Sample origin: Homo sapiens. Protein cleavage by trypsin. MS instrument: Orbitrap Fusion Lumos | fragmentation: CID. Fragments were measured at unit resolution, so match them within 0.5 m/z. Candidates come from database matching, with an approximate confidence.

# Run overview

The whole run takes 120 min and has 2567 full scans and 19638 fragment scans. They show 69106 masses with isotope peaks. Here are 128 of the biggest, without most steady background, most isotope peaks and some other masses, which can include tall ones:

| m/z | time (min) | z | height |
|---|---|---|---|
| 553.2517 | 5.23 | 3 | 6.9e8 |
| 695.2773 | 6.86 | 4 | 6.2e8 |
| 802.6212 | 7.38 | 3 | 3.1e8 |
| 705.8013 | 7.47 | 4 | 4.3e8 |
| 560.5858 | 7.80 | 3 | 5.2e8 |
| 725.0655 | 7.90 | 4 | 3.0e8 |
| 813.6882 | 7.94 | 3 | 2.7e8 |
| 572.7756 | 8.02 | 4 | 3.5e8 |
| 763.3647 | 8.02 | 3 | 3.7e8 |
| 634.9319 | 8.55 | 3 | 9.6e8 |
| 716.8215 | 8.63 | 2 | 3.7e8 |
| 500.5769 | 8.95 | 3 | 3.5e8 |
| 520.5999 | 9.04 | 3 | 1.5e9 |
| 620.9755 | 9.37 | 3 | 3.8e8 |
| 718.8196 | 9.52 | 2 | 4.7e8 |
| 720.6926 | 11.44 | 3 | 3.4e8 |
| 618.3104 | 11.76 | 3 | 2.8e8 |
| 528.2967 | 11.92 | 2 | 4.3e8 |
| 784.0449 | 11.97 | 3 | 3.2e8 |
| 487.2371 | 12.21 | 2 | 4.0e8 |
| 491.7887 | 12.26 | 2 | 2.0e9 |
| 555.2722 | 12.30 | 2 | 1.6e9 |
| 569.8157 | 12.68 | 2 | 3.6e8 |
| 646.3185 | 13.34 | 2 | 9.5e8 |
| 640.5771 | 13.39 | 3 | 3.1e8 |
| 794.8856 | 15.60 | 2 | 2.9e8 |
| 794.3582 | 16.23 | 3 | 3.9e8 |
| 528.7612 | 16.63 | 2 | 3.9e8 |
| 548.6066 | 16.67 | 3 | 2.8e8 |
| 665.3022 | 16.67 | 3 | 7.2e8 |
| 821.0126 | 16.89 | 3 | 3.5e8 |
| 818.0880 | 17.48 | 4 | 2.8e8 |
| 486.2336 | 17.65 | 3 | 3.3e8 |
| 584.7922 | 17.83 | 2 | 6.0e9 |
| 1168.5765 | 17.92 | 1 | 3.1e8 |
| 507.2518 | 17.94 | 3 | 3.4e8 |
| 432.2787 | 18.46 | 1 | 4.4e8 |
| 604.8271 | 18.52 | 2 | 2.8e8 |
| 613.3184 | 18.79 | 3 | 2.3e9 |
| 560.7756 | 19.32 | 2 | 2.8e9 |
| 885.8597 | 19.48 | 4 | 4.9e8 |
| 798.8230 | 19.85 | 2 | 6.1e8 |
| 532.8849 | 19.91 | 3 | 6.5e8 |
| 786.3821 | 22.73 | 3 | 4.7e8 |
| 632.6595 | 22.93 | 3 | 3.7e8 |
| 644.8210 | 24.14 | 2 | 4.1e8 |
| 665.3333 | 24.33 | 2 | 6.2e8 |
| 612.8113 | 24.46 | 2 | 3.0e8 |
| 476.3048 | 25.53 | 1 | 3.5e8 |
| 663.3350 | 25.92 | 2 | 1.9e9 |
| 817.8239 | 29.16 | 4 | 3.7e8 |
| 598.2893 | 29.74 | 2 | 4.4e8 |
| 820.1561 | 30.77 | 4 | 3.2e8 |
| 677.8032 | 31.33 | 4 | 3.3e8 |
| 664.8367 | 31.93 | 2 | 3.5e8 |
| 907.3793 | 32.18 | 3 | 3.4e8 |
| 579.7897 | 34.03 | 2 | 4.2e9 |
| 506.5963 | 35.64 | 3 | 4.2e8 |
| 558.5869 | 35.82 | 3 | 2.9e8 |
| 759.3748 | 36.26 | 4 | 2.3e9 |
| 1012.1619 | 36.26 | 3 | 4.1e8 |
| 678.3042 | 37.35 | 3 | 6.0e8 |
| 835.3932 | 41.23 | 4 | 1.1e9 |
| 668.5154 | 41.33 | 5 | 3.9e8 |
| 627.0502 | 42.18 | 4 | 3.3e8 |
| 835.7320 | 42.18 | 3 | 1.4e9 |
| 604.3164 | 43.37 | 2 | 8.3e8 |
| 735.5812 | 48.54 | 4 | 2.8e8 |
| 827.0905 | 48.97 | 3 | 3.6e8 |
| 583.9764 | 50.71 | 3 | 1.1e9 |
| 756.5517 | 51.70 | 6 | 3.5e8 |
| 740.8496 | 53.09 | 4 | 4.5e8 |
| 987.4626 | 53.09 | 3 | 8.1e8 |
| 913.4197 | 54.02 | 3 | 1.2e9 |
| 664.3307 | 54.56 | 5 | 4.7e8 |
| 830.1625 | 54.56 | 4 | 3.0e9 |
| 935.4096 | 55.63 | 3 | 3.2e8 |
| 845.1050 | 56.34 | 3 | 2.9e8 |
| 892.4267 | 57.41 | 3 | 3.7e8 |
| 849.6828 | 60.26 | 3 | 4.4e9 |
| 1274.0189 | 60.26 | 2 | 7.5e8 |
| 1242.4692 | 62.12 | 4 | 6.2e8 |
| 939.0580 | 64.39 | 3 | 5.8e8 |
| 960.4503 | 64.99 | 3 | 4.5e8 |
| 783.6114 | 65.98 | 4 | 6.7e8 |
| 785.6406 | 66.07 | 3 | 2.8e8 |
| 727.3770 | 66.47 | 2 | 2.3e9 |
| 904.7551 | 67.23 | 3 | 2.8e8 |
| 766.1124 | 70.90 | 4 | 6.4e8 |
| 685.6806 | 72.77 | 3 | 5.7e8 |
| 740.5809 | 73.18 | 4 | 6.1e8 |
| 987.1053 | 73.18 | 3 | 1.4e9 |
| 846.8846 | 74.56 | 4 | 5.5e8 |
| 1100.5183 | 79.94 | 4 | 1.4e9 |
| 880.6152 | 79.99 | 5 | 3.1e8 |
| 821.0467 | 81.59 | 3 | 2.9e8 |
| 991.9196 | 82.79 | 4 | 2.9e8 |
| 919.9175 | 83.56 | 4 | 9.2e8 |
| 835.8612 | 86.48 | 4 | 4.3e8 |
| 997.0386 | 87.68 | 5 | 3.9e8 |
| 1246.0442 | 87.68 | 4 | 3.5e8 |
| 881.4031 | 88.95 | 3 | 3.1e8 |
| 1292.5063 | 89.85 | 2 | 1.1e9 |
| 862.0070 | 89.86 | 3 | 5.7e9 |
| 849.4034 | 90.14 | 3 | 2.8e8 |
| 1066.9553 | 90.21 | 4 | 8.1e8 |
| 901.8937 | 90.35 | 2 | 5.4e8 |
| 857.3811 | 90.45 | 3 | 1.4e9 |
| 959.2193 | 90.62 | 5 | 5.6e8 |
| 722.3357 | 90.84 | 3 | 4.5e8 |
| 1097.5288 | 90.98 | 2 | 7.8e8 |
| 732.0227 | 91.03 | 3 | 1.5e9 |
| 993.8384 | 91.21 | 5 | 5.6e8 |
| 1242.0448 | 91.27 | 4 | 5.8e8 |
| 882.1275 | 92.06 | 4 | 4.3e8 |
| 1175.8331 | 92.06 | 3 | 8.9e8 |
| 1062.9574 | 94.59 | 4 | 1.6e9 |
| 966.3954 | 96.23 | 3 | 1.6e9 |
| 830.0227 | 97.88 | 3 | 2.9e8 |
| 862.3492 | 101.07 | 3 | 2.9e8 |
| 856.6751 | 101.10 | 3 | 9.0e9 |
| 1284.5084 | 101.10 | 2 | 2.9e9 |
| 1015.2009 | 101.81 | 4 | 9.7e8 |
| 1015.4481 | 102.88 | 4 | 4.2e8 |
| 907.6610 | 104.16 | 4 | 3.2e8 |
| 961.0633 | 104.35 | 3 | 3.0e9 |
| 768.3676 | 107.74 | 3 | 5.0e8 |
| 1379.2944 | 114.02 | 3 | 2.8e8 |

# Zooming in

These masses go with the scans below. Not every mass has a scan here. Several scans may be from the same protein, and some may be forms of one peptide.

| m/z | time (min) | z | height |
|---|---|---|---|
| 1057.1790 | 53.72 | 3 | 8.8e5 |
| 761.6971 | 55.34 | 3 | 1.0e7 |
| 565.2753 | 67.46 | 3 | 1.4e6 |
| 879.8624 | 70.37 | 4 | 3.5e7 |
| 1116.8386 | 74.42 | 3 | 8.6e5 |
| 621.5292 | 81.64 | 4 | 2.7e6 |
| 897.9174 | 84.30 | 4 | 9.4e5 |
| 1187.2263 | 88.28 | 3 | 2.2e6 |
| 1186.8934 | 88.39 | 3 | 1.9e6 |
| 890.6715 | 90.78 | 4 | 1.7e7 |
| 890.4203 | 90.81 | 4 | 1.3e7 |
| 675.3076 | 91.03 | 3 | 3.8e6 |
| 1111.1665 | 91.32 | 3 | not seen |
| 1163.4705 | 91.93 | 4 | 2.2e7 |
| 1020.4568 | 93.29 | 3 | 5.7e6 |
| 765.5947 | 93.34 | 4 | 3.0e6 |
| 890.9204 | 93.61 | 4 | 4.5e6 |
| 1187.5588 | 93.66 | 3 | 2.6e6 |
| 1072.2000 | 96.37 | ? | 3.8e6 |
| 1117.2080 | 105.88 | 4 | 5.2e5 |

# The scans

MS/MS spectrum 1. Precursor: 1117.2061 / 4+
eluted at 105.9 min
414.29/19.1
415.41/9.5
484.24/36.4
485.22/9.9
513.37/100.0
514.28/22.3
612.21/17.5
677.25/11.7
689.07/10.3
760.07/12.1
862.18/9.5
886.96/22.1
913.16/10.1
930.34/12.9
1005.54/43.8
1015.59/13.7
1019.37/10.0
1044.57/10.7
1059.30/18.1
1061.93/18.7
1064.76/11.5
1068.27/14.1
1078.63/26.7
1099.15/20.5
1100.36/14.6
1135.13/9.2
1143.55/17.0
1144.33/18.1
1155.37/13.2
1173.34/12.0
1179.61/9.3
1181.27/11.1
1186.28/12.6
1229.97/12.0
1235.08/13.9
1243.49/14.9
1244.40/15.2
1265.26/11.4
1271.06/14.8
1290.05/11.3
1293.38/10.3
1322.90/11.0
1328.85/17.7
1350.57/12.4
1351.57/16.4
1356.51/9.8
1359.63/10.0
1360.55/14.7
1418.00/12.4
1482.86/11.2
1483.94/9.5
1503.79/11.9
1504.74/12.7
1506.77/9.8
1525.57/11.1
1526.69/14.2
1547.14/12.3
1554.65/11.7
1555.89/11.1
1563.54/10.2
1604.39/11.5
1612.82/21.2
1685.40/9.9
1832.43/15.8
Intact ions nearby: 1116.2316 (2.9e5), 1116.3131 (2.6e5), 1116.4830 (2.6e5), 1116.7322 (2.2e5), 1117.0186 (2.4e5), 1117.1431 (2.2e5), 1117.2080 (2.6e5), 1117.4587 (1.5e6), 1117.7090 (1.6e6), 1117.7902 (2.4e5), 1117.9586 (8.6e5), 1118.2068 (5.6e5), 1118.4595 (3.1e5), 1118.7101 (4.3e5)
Assigned peaks:
m/z 484.24: y4
m/z 612.21: y6
m/z 1243.49: y13
m/z 1356.51: y14
m/z 1061.93: y20 2+
m/z 1418.00: y26 2+
m/z 1604.39: y29 2+
m/z 414.29: b2
m/z 513.37: b3
m/z 1015.59: b7
m/z 1229.97: b19 2+
m/z 1506.77: b24-H3PO4 2+
m/z 1503.79: y15 or b11
m/z 485.22: y4 isotope
m/z 514.28: b3 isotope
Candidates, best first:
#1 (tmt)-ALVPEM(ox)EDEDEEDDS(ph)EDAINEFDFLGSGEDGEGAPDPR (good)
From: Striatin-4 (STRN4, Q9NRL3)

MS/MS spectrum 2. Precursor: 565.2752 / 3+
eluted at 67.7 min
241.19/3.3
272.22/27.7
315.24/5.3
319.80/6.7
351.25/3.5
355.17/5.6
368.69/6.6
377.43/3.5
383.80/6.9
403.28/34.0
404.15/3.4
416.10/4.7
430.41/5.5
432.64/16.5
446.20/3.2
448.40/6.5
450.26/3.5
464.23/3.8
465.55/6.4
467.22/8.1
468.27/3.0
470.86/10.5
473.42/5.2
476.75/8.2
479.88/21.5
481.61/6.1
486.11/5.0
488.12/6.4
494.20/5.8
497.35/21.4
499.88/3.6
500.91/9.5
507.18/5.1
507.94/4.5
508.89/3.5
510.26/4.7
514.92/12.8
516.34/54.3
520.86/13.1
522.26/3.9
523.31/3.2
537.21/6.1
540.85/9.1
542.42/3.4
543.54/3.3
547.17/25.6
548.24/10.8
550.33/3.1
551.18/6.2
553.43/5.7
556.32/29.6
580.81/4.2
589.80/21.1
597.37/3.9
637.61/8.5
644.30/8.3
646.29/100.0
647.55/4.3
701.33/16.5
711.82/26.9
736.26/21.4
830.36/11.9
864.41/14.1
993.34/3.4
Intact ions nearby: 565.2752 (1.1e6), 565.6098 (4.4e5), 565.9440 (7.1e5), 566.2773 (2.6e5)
Assigned peaks:
m/z 272.22: y2
m/z 403.28: y3
m/z 516.34: y4
m/z 644.30: y5
m/z 701.33: y6
m/z 351.25: y6 2+
m/z 830.36: y7
m/z 479.88: y8 2+
m/z 510.26: b2
m/z 736.26: b4
m/z 864.41: b5
m/z 432.64: b5 2+
m/z 993.34: b6
m/z 497.35: b6 2+
m/z 589.80: b8 2+
m/z 646.29: b9 2+
m/z 470.86: y8-H2O 2+
m/z 448.40: b6-H3PO4 2+
m/z 476.75: b7-H3PO4 2+
m/z 540.85: b8-H3PO4 2+
m/z 597.37: b9-H3PO4 2+
m/z 315.24: a1
m/z 711.82: b10 2+ or b11-H3PO4 2+
m/z 404.15: y3 isotope
Candidates, best first:
#1 (tmt)-LS(ph)PEQEGQLMPR (firm)
From: Integrator complex subunit 1 (INTS1, Q8N201)

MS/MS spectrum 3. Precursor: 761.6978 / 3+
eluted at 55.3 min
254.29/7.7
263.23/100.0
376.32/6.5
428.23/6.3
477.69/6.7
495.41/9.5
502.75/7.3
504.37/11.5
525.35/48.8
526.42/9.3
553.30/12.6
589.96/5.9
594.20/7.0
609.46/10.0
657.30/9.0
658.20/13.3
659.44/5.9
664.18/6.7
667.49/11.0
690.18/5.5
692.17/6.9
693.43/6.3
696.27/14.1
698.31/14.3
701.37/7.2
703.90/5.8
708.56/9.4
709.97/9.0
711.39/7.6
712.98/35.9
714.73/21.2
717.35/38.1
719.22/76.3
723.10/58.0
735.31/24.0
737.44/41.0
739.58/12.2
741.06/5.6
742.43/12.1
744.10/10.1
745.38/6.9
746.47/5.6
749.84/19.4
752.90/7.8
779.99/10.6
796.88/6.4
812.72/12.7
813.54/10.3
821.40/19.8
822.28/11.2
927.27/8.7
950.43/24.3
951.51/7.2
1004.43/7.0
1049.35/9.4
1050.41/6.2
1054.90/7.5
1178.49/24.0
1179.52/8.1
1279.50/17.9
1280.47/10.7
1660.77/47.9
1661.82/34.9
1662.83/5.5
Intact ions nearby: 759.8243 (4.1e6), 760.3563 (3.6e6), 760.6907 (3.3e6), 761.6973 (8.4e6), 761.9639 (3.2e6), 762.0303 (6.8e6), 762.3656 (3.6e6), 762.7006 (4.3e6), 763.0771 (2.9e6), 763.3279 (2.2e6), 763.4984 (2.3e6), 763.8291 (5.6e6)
Assigned peaks:
m/z 428.23: y3
m/z 525.35: y4
m/z 263.23: y4 2+
m/z 1004.43: y8
m/z 502.75: y8 2+
m/z 553.30: y9 2+
m/z 667.49: y11 2+
m/z 821.40: b5
m/z 950.43: b6
m/z 1049.35: b7
m/z 1178.49: b8
m/z 589.96: b8 2+
m/z 1279.50: b9
m/z 1054.90: b16 2+
m/z 504.37: y9-H3PO4 2+
m/z 658.20: y11-H2O 2+
m/z 1660.77: b13-H3PO4
m/z 526.42: y4 isotope
m/z 822.28: b5 isotope
m/z 951.51: b6 isotope
m/z 1050.41: b7 isotope
m/z 1179.52: b8 isotope
m/z 1280.47: b9 isotope
m/z 1661.82: b13-H3PO4 isotope
Candidates, best first:
#1 (tmt)-SFEVEEVETPNST(ph)PPRR (fair)
#2 (tmt)-SFEVEEVETPNS(ph)TPPRR (speculative)
Positional isomers that this scan does not fully resolve.
From: Isoform 5 of Septin-9 (SEPTIN9, Q9UHD8-5) (or a close relative)

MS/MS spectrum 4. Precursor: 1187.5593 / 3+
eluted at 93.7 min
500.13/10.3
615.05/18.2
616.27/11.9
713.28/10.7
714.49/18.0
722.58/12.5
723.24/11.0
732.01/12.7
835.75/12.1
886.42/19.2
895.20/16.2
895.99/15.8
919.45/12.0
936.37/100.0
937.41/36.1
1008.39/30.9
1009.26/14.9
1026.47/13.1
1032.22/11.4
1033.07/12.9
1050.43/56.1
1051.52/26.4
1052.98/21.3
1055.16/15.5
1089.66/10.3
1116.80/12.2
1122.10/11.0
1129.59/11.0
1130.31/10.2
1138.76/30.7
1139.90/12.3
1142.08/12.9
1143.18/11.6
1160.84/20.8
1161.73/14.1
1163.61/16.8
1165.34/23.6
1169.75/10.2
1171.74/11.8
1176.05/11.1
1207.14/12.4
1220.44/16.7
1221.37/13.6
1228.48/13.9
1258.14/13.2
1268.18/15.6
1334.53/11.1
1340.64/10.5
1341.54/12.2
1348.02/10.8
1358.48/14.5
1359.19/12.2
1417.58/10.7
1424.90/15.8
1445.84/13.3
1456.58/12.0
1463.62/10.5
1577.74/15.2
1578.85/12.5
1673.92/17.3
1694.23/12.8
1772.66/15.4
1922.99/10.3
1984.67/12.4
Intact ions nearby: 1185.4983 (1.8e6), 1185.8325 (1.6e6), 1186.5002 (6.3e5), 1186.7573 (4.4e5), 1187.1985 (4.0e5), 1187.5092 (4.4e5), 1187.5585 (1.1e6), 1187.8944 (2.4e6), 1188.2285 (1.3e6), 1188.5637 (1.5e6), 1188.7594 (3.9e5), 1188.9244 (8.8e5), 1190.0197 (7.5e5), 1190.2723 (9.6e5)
Assigned peaks:
m/z 936.37: y9
m/z 1050.43: y10
m/z 1220.44: y12
m/z 1334.53: y13
m/z 732.01: y14 2+
m/z 1577.74: y15
m/z 1052.98: y20 2+
m/z 1268.18: y24 2+
m/z 1424.90: y27 2+
m/z 713.28: b4
m/z 1026.47: b7
m/z 1228.48: b9
m/z 1341.54: b10
m/z 1456.58: b11
m/z 1694.23: b30 2+
m/z 919.45: y9-NH3
m/z 500.13: b3-H3PO4
m/z 1130.31: b9-H3PO4
m/z 1358.48: b11-H3PO4
m/z 1122.10: b19-H3PO4 2+
m/z 1207.14: b21-H3PO4 2+
m/z 615.05: b4-H3PO4 or b9 2+
m/z 895.20: b6-H2O or y17 2+
m/z 1008.39: b7-H2O or y19-H2O 2+
m/z 1772.66: b15-H3PO4 or y17-NH3
m/z 937.41: y9 isotope
m/z 1051.52: y10 isotope
m/z 1221.37: y12 isotope
m/z 1578.85: y15 isotope
Candidates, best first:
#1 (tmt)-SNS(ph)DVTISDIDAEDVLDQNAVNPNTGAALHR (tentative)
#2 (tmt)-S(ph)NSDVTISDIDAEDVLDQNAVNPNTGAALHR (tentative)
Positional isomers that this scan does not fully resolve.
From: Signal-induced proliferation-associated 1-like protein 2 (SIPA1L2, Q9P2F8)

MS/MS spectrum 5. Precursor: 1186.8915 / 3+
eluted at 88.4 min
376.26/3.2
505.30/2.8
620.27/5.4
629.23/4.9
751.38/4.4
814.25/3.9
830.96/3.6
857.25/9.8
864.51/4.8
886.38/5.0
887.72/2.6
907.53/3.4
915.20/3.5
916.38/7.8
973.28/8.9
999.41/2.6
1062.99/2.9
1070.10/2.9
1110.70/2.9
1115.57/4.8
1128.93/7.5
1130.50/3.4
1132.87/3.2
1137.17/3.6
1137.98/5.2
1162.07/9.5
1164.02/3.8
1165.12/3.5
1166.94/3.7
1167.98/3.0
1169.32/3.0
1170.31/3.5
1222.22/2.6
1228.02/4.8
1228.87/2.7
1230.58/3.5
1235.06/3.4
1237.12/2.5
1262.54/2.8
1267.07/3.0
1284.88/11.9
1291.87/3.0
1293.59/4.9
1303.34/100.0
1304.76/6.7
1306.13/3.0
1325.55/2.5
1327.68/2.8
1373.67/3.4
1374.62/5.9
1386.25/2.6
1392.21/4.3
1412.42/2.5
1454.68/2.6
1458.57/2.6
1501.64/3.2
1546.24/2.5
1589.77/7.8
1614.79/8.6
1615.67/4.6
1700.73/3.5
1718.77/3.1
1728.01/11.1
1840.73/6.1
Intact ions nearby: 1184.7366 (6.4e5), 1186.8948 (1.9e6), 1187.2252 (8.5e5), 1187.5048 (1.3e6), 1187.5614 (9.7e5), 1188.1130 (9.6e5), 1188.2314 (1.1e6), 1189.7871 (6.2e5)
Assigned peaks:
m/z 376.26: y1
m/z 505.30: y2
m/z 620.27: y3
m/z 886.38: y5
m/z 1589.77: y12
m/z 1718.77: y13
m/z 916.38: y14 2+
m/z 629.23: b4
m/z 1501.64: b12
m/z 1614.79: b13
m/z 1728.01: b14
m/z 864.51: b14 2+
m/z 1237.12: b21 2+
m/z 1293.59: b22 2+
m/z 1700.73: y13-H2O
m/z 1267.07: y21-H3PO4 2+
m/z 1284.88: b22-H2O 2+
m/z 973.28: y6 or y15 2+
m/z 1615.67: b13 isotope
Candidates, best first:
#1 (tmt)-SQALGNQNSENEILLEGDDDTLSS(ph)VDEK(tmt) (fair)
#2 (tmt)-SQALGNQNSENEILLEGDDDTLS(ph)SVDEK(tmt) (speculative)
Positional isomers that this scan does not fully resolve.
From: Lipopolysaccharide-responsive and beige-like anchor protein (LRBA, P50851)

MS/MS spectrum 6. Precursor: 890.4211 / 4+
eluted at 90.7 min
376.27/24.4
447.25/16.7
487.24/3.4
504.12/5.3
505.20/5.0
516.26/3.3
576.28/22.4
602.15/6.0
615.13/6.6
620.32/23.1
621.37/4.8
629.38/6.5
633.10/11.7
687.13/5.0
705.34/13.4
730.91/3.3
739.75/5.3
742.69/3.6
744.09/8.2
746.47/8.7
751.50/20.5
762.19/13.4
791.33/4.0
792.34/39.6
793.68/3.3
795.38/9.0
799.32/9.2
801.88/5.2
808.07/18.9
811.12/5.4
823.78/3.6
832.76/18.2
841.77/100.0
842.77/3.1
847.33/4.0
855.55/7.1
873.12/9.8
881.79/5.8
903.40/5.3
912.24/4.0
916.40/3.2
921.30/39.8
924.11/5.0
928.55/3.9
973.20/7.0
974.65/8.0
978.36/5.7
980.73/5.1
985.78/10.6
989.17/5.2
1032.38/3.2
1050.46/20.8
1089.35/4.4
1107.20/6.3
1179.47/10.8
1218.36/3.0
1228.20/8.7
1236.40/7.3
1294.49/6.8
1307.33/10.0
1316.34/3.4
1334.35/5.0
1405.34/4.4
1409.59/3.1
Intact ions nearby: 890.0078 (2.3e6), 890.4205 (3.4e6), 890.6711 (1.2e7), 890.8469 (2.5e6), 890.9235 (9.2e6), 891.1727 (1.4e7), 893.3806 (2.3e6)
Assigned peaks:
m/z 376.27: y1
m/z 620.32: y3
m/z 795.38: y12 2+
m/z 916.40: y14 2+
m/z 1316.34: y21 2+
m/z 516.26: b3
m/z 629.38: b4
m/z 928.55: b7
m/z 751.50: b12 2+
m/z 808.07: b13 2+
m/z 921.30: b15 2+
m/z 985.78: b16 2+
m/z 746.47: y12-H3PO4 2+
m/z 811.12: y13-H3PO4 2+
m/z 924.11: y15-H3PO4 2+
m/z 980.73: y16-H3PO4 2+
m/z 1307.33: y21-H2O 2+
m/z 1228.20: b21-H2O 2+
m/z 621.37: y3 isotope
Candidates, best first:
#1 (tmt)-SQALGNQNSENEILLEGDDDTLS(ph)SVDEK(tmt) (speculative)
#2 (tmt)-SQALGNQNSENEILLEGDDDTLSS(ph)VDEK(tmt) (speculative)
#3 (tmt)-SQALGNQNSENEILLEGDDDT(ph)LSSVDEK(tmt) (speculative)
Positional isomers that this scan does not fully resolve.
From: Lipopolysaccharide-responsive and beige-like anchor protein (LRBA, P50851)

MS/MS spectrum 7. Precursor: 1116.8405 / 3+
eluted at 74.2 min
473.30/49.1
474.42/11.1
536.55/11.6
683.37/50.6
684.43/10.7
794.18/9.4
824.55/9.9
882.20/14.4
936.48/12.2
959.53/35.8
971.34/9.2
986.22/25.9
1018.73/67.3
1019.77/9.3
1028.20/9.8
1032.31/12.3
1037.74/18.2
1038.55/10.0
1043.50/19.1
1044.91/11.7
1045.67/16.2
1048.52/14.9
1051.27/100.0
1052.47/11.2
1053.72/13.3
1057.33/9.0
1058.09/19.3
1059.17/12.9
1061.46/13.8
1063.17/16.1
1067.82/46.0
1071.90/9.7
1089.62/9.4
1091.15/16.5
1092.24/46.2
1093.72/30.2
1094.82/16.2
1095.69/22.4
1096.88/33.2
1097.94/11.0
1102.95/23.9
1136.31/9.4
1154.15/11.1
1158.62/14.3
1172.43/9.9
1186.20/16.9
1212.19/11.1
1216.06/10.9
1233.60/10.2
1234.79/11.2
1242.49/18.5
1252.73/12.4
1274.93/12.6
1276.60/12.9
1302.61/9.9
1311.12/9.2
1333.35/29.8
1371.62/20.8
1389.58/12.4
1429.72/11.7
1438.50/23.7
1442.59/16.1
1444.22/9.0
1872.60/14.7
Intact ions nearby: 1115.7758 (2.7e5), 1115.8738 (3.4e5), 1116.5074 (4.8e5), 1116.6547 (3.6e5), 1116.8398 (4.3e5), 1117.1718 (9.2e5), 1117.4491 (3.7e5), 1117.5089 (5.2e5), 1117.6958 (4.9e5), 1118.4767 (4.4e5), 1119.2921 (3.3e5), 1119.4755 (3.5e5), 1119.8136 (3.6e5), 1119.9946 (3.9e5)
Assigned peaks:
m/z 473.30: y2
m/z 683.37: y4
m/z 959.53: y6
m/z 1053.72: y17 2+
m/z 1242.49: b8
m/z 1371.62: b9
m/z 1442.59: b10
m/z 936.48: b14 2+
m/z 1037.74: b16 2+
m/z 1333.35: b21 2+
m/z 1252.73: y21-H3PO4 2+
m/z 1096.88: b18-H3PO4 2+
m/z 1186.20: b19-H2O 2+
m/z 1389.58: y10 or b23-H3PO4 2+
m/z 474.42: y2 isotope
m/z 684.43: y4 isotope
Candidates, best first:
#1 (tmt)-EEEEDS(ph)TIEASDQVSDDTVEM(ox)PLPK(tmt) picked at isotope +1 (fair)
#2 (tmt)-EEEEDST(ph)IEASDQVSDDTVEM(ox)PLPK(tmt) picked at isotope +1 (speculative)
Positional isomers that this scan does not fully resolve.
From: Nucleoprotein TPR (TPR, P12270)

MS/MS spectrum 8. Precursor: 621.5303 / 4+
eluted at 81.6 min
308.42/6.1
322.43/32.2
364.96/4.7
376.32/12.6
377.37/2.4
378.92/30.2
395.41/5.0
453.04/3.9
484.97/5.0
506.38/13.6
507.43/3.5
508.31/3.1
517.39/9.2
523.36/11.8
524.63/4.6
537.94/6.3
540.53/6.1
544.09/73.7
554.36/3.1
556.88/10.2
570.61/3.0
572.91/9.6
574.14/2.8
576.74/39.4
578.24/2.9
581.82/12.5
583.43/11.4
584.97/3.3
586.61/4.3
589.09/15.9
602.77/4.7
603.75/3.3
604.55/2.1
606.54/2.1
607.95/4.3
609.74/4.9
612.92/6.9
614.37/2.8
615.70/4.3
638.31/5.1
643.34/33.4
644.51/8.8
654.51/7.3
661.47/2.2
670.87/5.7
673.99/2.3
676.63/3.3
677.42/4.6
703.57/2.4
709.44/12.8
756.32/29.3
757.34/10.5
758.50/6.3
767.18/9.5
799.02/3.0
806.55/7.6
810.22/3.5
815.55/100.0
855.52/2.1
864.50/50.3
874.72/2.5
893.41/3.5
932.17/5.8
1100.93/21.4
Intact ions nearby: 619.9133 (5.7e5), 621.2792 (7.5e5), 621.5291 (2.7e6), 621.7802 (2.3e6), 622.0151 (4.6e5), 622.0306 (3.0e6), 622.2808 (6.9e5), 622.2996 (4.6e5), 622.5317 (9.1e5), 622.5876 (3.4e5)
Assigned peaks:
m/z 376.32: y1
m/z 517.39: b3
m/z 806.55: y12-H3PO4 2+
m/z 756.32: b5-H2O
m/z 677.42: b10-H3PO4 2+
m/z 377.37: y1 isotope
Candidates, best first:
#1 (tmt)-ETGWAS(ph)FSEFTSSLST(ph)K(tmt) (speculative)
#2 (tmt)-ETGWASFSEFTSS(ph)LS(ph)TK(tmt) (speculative)
#3 (tmt)-ETGWAS(ph)FSEFTSSLS(ph)TK(tmt) (speculative)
#4 (tmt)-ETGWASFSEFTS(ph)SLS(ph)TK(tmt) (speculative)
Positional isomers that this scan does not fully resolve.
From: Serine/threonine-protein phosphatase 6 regulatory subunit 3 (PPP6R3, Q5H9R7), if the peptide is right

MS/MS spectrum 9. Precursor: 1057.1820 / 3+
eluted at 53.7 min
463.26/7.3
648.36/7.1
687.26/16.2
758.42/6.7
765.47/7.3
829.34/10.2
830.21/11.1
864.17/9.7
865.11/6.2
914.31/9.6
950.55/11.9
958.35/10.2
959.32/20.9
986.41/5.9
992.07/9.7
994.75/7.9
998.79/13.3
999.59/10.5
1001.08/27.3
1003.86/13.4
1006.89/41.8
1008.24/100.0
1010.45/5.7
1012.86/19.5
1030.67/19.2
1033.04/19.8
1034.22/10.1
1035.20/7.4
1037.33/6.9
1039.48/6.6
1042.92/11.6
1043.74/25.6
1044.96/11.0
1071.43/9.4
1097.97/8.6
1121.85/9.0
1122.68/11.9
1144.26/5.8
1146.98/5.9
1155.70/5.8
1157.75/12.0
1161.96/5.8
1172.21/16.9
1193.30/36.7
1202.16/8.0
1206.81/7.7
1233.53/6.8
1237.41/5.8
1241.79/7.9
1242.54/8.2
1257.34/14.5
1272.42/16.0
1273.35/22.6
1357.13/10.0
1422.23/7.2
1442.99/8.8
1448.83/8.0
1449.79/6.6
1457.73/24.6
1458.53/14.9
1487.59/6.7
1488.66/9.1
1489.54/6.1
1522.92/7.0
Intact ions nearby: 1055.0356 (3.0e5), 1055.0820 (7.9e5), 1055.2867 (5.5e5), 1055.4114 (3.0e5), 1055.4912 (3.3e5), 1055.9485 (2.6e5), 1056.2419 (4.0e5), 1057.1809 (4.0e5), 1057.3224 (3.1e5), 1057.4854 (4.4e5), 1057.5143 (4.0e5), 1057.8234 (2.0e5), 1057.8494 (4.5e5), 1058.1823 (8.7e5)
Assigned peaks:
m/z 687.26: y7
m/z 758.42: y8
m/z 829.34: y9
m/z 958.35: y10
m/z 1071.43: y11
m/z 914.31: b6
m/z 1172.21: b8
m/z 765.47: b9 2+
m/z 1242.54: b18 2+
m/z 950.55: y17-H3PO4 2+
m/z 1001.08: b14-H3PO4 2+
m/z 1121.85: b16-H3PO4 2+
m/z 1161.96: b16-H2O 2+
m/z 1157.75: b17-H3PO4 2+
m/z 1193.30: y20 2+ or b18-H3PO4 2+
m/z 1257.34: y13 or y21 2+
Candidates, best first:
#1 (tmt)-IQQGEEEEK(tmt)ESS(ph)GEIEAAPVTGTGR (tentative)
#2 (tmt)-IQQGEEEEK(tmt)ES(ph)SGEIEAAPVTGTGR (tentative)
Positional isomers that this scan does not fully resolve.
From: HEAT repeat-containing protein 6 (HEATR6, Q6AI08)

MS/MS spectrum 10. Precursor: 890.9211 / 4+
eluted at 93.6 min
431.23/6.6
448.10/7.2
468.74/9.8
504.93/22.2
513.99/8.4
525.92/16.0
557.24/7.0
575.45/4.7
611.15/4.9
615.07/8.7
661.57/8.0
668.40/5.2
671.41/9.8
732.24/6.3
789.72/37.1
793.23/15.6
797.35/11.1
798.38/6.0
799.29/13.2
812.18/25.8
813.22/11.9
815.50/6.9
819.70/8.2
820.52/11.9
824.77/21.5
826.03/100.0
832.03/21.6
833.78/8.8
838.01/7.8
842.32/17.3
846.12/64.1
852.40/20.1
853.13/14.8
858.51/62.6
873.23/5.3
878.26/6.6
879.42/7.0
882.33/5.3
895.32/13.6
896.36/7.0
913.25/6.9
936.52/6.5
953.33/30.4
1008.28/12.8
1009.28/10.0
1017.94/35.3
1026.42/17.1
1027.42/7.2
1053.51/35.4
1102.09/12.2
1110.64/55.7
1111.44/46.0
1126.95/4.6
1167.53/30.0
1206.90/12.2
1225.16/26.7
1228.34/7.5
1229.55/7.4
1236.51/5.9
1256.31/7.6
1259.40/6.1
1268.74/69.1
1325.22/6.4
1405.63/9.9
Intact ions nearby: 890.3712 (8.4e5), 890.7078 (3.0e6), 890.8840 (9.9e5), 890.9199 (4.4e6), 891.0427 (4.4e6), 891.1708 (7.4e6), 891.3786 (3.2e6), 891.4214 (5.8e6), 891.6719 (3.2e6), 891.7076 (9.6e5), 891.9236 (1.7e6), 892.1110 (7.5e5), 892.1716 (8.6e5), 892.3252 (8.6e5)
Assigned peaks:
m/z 936.52: y9
m/z 468.74: y9 2+
m/z 525.92: y10 2+
m/z 575.45: y11 2+
m/z 789.72: y15 2+
m/z 846.12: y16 2+
m/z 953.33: y18 2+
m/z 1017.94: y19 2+
m/z 1053.51: y20 2+
m/z 1110.64: y21 2+
m/z 1167.53: y22 2+
m/z 431.23: b2
m/z 812.18: b5
m/z 913.25: b6
m/z 1026.42: b7
m/z 1228.34: b9
m/z 671.41: b10 2+
m/z 1256.31: b21 2+
m/z 815.50: b6-H3PO4
m/z 895.32: b6-H2O or y17 2+
m/z 1206.90: b20 2+ or b21-H3PO4 2+
m/z 813.22: b5 isotope
m/z 1027.42: b7 isotope
Candidates, best first:
#1 (tmt)-SNS(ph)DVTISDIDAEDVLDQNAVNPNTGAALHR (fair)
#2 (tmt)-S(ph)NSDVTISDIDAEDVLDQNAVNPNTGAALHR (speculative)
#3 (tmt)-SNSDVT(ph)ISDIDAEDVLDQNAVNPNTGAALHR (speculative)
Positional isomers that this scan does not fully resolve.
From: Signal-induced proliferation-associated 1-like protein 2 (SIPA1L2, Q9P2F8)

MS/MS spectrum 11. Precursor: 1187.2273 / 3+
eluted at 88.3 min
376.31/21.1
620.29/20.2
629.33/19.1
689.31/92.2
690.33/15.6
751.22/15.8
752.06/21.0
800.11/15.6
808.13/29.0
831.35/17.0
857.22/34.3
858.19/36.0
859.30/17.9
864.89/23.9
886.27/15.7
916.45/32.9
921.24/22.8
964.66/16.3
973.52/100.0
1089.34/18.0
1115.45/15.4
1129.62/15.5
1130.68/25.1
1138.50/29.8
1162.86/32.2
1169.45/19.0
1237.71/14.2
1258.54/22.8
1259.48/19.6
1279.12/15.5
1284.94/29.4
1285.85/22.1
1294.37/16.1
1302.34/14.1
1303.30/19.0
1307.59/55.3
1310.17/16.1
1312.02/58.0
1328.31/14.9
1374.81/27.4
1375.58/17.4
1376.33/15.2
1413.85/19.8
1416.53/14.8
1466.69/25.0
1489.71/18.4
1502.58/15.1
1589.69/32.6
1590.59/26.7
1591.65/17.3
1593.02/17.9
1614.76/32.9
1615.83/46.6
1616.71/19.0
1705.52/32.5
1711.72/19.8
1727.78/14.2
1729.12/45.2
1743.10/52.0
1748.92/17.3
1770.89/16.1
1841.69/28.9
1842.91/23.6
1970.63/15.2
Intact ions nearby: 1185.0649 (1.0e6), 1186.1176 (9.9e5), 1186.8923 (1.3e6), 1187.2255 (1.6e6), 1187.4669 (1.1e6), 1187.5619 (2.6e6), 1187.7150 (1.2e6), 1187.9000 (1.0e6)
Assigned peaks:
m/z 376.31: y1
m/z 620.29: y3
m/z 886.27: y5
m/z 973.52: y6
m/z 1589.69: y12
m/z 916.45: y14 2+
m/z 629.33: b4
m/z 1130.68: b9
m/z 1502.58: b12
m/z 752.06: b12 2+
m/z 1615.83: b13
m/z 1729.12: b14
m/z 864.89: b14 2+
m/z 1129.62: b19 2+
m/z 1237.71: b21 2+
m/z 1294.37: b22 2+
m/z 1593.02: b27 2+
m/z 1307.59: y21-H2O 2+
m/z 1590.59: y12 isotope
m/z 1616.71: b13 isotope
Candidates, best first:
#1 (tmt)-SQALGNQN(deam)SENEILLEGDDDTLSS(ph)VDEK(tmt) (speculative)
#2 (tmt)-SQALGNQNSEN(deam)EILLEGDDDTLSS(ph)VDEK(tmt) (speculative)
#3 (tmt)-SQALGNQNSENEILLEGDDDTLSS(ph)VDEK(tmt) picked at isotope +1 (speculative)
#4 (tmt)-SQALGN(deam)QNSENEILLEGDDDTLSS(ph)VDEK(tmt) (speculative)
Either deamidation, or the instrument picked a heavier isotope.
From: Lipopolysaccharide-responsive and beige-like anchor protein (LRBA, P50851), if the peptide is right

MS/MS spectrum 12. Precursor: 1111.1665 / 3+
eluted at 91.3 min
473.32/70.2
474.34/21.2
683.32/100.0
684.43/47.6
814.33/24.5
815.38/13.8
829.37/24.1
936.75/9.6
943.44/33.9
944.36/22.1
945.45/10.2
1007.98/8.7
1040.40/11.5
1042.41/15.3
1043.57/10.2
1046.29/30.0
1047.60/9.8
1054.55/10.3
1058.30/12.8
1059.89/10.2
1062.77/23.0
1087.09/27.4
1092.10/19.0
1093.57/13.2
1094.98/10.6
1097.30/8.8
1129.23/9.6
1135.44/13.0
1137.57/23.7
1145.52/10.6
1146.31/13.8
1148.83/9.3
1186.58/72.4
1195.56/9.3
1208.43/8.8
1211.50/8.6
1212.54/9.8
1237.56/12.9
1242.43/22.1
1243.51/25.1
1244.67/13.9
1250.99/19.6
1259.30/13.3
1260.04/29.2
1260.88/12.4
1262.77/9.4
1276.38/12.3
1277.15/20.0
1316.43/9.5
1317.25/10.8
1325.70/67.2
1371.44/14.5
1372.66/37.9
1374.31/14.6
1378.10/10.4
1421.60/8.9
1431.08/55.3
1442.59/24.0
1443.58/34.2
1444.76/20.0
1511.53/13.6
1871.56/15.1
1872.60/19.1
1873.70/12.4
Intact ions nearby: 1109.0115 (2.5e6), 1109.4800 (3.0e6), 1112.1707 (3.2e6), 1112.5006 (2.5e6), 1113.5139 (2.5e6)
Assigned peaks:
m/z 473.32: y2
m/z 683.32: y4
m/z 814.33: y5
m/z 943.44: y6
m/z 1042.41: y7
m/z 1129.23: b7
m/z 1242.43: b8
m/z 1371.44: b9
m/z 1442.59: b10
m/z 1871.56: b14
m/z 1094.98: b17 2+
m/z 1145.52: b18 2+
m/z 1259.30: b20 2+
m/z 1443.58: y11-NH3
m/z 1511.53: b11-H2O
m/z 1046.29: b17-H3PO4 2+
m/z 1146.31: b19-H3PO4 2+
m/z 474.34: y2 isotope
m/z 684.43: y4 isotope
m/z 815.38: y5 isotope
m/z 944.36: y6 isotope
m/z 1043.57: y7 isotope
m/z 1444.76: y11-NH3 isotope
m/z 1872.60: b14 isotope
Candidates, best first:
#1 (tmt)-EEEEDS(ph)TIEASDQVSDDTVEMPLPK(tmt) (fair)
#2 (tmt)-EEEEDST(ph)IEASDQVSDDTVEMPLPK(tmt) (speculative)
Positional isomers that this scan does not fully resolve.
From: Nucleoprotein TPR (TPR, P12270)

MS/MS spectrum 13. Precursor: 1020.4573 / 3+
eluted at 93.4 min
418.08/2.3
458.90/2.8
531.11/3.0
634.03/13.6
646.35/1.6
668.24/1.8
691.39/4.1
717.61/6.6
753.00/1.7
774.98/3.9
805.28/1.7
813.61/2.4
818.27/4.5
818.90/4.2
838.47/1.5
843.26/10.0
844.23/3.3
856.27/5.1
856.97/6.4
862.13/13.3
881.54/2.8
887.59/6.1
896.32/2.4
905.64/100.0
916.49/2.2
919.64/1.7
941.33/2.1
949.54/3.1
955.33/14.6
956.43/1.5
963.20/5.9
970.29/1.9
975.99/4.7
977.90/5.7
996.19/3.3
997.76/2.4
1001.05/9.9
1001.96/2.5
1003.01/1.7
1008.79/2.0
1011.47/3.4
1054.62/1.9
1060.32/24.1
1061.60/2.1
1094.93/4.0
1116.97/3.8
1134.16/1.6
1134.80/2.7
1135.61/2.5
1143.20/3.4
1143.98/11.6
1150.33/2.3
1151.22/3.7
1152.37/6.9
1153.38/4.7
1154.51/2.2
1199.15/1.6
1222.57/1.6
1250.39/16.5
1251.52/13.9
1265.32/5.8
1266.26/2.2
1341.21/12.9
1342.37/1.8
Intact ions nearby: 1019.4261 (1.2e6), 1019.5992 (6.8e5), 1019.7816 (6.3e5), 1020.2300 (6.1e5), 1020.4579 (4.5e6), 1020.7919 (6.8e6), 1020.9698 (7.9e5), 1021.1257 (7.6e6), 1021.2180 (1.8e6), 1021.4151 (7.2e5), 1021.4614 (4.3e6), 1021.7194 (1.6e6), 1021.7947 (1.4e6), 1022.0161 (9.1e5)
Assigned peaks:
m/z 691.39: y4
m/z 916.49: y6
m/z 458.90: y6 2+
m/z 634.03: y9 2+
m/z 774.98: y11 2+
m/z 862.13: y13 2+
m/z 905.64: y14 2+
m/z 955.33: y15 2+
m/z 1060.32: y17 2+
m/z 1143.98: y18 2+
m/z 1265.32: y20 2+
m/z 418.08: b3
m/z 531.11: b4
m/z 941.33: b7
m/z 1250.39: b10
m/z 843.26: b7-H3PO4
m/z 844.23: b7-H3PO4 isotope
m/z 1251.52: b10 isotope
Candidates, best first:
#1 (ac)-MEDLDQS(ph)PLVSSSDS(ph)PPRPQPAFK(tmt) (firm)
From: Reticulon-4 (RTN4, Q9NQC3)

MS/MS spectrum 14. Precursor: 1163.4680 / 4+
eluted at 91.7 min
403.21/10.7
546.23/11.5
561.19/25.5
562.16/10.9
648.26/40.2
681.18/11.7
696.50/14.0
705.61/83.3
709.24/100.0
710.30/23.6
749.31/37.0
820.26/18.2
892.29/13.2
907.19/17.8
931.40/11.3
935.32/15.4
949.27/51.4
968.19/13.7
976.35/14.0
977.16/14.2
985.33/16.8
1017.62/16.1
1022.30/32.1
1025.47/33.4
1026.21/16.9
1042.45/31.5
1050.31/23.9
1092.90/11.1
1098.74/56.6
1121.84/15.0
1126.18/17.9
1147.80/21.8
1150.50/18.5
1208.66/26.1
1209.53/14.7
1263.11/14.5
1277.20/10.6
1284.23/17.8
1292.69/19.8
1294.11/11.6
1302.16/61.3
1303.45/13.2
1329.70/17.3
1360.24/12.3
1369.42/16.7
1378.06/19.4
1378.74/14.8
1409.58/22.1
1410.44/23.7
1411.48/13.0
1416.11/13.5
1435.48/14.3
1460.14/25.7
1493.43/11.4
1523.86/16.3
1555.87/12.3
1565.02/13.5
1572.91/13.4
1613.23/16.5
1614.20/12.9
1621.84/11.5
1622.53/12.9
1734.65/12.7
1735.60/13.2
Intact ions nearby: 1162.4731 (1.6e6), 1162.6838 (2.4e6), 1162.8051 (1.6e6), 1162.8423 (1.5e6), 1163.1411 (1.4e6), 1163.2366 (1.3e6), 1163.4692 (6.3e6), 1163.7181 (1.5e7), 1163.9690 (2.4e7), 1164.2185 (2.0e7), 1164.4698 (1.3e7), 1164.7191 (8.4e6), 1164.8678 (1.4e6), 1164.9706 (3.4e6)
Assigned peaks:
m/z 403.21: y3
m/z 561.19: y5
m/z 648.26: y6
m/z 749.31: y7
m/z 820.26: y8
m/z 935.32: y9
m/z 1050.31: y10
m/z 1409.58: y13
m/z 705.61: y13 2+
m/z 949.27: y18 2+
m/z 1523.86: y29 2+
m/z 546.23: b3
m/z 709.24: b4
m/z 907.19: b6
m/z 1022.30: b7
m/z 1208.66: b8
m/z 1734.65: b12
m/z 1025.47: b15 2+
m/z 1378.06: b22 2+
m/z 1435.48: b23 2+
m/z 1565.02: b26 2+
m/z 1621.84: b27 2+
m/z 562.16: y5 isotope
m/z 710.30: b4 isotope
m/z 1209.53: b8 isotope
m/z 1410.44: y13 isotope
m/z 1735.60: b12 isotope
Candidates, best first:
#1 (tmt)-TQSYPTDWS(ph)DDESNNPFSSTDANGDSNPFDDDATSGTEVR (speculative)
#2 (tmt)-TQSYPTDWSDDES(ph)NNPFSSTDANGDSNPFDDDATSGTEVR (speculative)
#3 (tmt)-TQSYPTDWSDDESNNPFSS(ph)TDANGDSNPFDDDATSGTEVR (speculative)
#4 (tmt)-TQSYPTDWSDDESNNPFS(ph)STDANGDSNPFDDDATSGTEVR (speculative)
Positional isomers that this scan does not fully resolve.
From: Protein kinase C and casein kinase substrate in neurons protein 2 (PACSIN2, Q9UNF0), if the peptide is right

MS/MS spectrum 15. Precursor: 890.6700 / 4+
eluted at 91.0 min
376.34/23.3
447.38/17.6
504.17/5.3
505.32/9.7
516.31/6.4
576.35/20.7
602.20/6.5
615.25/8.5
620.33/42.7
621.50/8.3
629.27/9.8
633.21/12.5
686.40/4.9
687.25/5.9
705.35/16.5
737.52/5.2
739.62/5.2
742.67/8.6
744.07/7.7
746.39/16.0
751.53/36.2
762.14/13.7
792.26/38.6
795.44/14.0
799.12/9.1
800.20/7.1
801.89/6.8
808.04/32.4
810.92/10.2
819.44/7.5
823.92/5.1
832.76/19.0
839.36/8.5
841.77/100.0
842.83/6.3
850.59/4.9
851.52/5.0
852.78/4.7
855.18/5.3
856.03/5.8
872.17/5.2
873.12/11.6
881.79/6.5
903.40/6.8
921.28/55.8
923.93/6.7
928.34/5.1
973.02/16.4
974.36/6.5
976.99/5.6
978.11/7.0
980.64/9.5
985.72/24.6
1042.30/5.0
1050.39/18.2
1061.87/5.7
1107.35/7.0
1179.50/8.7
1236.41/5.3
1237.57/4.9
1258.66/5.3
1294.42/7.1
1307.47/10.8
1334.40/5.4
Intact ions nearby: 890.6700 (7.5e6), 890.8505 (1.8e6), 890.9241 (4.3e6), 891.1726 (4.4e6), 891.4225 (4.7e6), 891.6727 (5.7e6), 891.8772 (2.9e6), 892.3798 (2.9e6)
Assigned peaks:
m/z 376.34: y1
m/z 505.32: y2
m/z 620.33: y3
m/z 795.44: y12 2+
m/z 973.02: y15 2+
m/z 516.31: b3
m/z 629.27: b4
m/z 686.40: b5
m/z 928.34: b7
m/z 1258.66: b10
m/z 751.53: b12 2+
m/z 808.04: b13 2+
m/z 921.28: b15 2+
m/z 985.72: b16 2+
m/z 746.39: y12-H3PO4 2+
m/z 810.92: y13-H3PO4 2+
m/z 923.93: y15-H3PO4 2+
m/z 980.64: y16-H3PO4 2+
m/z 621.50: y3 isotope
Candidates, best first:
#1 (tmt)-SQALGNQNSENEILLEGDDDTLS(ph)SVDEK(tmt) picked at isotope +1 (speculative)
#2 (tmt)-SQALGNQNSENEILLEGDDDTLSS(ph)VDEK(tmt) picked at isotope +1 (speculative)
#3 (tmt)-SQALGNQNSENEILLEGDDDT(ph)LSSVDEK(tmt) picked at isotope +1 (speculative)
#4 (tmt)-SQALGNQNSEN(deam)EILLEGDDDTLS(ph)SVDEK(tmt) (speculative)
From: Lipopolysaccharide-responsive and beige-like anchor protein (LRBA, P50851)

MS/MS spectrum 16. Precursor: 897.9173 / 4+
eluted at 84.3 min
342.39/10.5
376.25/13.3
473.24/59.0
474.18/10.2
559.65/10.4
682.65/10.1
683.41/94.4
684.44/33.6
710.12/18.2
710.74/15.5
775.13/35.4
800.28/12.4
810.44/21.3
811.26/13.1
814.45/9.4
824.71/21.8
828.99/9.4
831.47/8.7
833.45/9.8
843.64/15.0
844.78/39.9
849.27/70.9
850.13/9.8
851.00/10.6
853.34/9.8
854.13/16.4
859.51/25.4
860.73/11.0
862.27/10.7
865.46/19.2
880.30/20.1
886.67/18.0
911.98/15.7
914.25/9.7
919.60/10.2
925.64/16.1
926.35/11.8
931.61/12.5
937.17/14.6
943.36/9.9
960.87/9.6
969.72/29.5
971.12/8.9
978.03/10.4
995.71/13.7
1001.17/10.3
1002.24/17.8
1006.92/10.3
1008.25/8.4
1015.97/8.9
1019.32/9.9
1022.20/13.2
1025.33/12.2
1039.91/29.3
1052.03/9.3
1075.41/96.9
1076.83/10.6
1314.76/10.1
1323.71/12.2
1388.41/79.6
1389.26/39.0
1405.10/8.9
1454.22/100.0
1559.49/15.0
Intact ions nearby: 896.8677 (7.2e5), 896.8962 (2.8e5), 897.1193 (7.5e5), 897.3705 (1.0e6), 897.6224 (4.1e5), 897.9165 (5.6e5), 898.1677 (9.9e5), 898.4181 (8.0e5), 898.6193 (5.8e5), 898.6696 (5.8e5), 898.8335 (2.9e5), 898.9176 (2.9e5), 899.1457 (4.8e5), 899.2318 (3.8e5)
Assigned peaks:
m/z 376.25: y1
m/z 473.24: y2
m/z 683.41: y4
m/z 342.39: y4 2+
m/z 814.45: y5
m/z 943.36: y6
m/z 775.13: b11 2+
m/z 810.44: b12 2+
m/z 854.13: b13 2+
m/z 1025.33: b16 2+
m/z 1323.71: b21 2+
m/z 1388.41: b22 2+
m/z 925.64: y6-H2O
m/z 844.78: b13-H2O 2+
m/z 1015.97: b16-H2O 2+
m/z 1314.76: b21-H2O 2+
m/z 474.18: y2 isotope
m/z 684.44: y4 isotope
Candidates, best first:
#1 (tmt)-TREEEEDSTIEASDQVS(ph)DDTVEMPLPK(tmt) (tentative)
#2 (tmt)-TREEEEDSTIEASDQVSDDT(ph)VEMPLPK(tmt) (speculative)
#3 (tmt)-TREEEEDSTIEAS(ph)DQVSDDTVEMPLPK(tmt) (speculative)
Positional isomers that this scan does not fully resolve.
From: Nucleoprotein TPR (TPR, P12270)

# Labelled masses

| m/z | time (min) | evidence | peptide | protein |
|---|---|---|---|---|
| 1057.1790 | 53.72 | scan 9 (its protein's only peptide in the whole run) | (tmt)-IQQGEEEEK(tmt)ESS(ph)GEIEAAPVTGTGR (site uncertain) | HEATR6 (rests on one peptide) |
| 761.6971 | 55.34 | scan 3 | (tmt)-SFEVEEVETPNST(ph)PPRR (site uncertain) | SEPTIN9 (or a close relative) |
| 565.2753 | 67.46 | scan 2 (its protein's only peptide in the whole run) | (tmt)-LS(ph)PEQEGQLMPR | INTS1 (rests on one peptide) |
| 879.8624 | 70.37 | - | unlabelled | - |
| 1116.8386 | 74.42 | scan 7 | (tmt)-EEEEDS(ph)TIEASDQVSDDTVEM(ox)PLPK(tmt) picked at isotope +1 (site uncertain) | TPR |
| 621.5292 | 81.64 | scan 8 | (tmt)-ETGWAS(ph)FSEFTSSLST(ph)K(tmt) (only a guess) | PPP6R3, if the peptide is right |
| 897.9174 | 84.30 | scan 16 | (tmt)-TREEEEDSTIEASDQVS(ph)DDTVEMPLPK(tmt) (site uncertain) | TPR |
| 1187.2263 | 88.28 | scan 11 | (tmt)-SQALGNQN(deam)SENEILLEGDDDTLSS(ph)VDEK(tmt) (only a guess) | LRBA, if the peptide is right |
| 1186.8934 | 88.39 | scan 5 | (tmt)-SQALGNQNSENEILLEGDDDTLSS(ph)VDEK(tmt) (site uncertain) | LRBA |
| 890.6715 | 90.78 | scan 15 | (tmt)-SQALGNQNSENEILLEGDDDTLS(ph)SVDEK(tmt) picked at isotope +1 (modification uncertain) | LRBA |
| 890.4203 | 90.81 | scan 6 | (tmt)-SQALGNQNSENEILLEGDDDTLS(ph)SVDEK(tmt) (site uncertain) | LRBA |
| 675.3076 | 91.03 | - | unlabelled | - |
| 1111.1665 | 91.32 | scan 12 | (tmt)-EEEEDS(ph)TIEASDQVSDDTVEMPLPK(tmt) (site uncertain) | TPR |
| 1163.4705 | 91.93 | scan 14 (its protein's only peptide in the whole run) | (tmt)-TQSYPTDWS(ph)DDESNNPFSSTDANGDSNPFDDDATSGTEVR (only a guess) | PACSIN2, if the peptide is right (rests on one peptide) |
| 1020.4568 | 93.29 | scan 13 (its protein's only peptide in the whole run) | (ac)-MEDLDQS(ph)PLVSSSDS(ph)PPRPQPAFK(tmt) | RTN4 (rests on one peptide) |
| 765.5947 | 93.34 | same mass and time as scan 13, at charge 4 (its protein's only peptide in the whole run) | (ac)-MEDLDQS(ph)PLVSSSDS(ph)PPRPQPAFK(tmt) | RTN4 (rests on one peptide) |
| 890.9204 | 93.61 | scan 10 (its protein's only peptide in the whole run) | (tmt)-SNS(ph)DVTISDIDAEDVLDQNAVNPNTGAALHR (site uncertain) | SIPA1L2 (rests on one peptide) |
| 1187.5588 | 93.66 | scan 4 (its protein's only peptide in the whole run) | (tmt)-SNS(ph)DVTISDIDAEDVLDQNAVNPNTGAALHR (site uncertain) | SIPA1L2 (rests on one peptide) |
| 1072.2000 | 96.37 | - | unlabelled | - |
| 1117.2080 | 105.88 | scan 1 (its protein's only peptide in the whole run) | (tmt)-ALVPEM(ox)EDEDEEDDS(ph)EDAINEFDFLGSGEDGEGAPDPR | STRN4 (rests on one peptide) |

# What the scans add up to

- Scans 7, 12 and 16: 2 peptides of Nucleoprotein TPR (TPR, P12270). These scans cover residues 1831-1857 of its 2363 residues.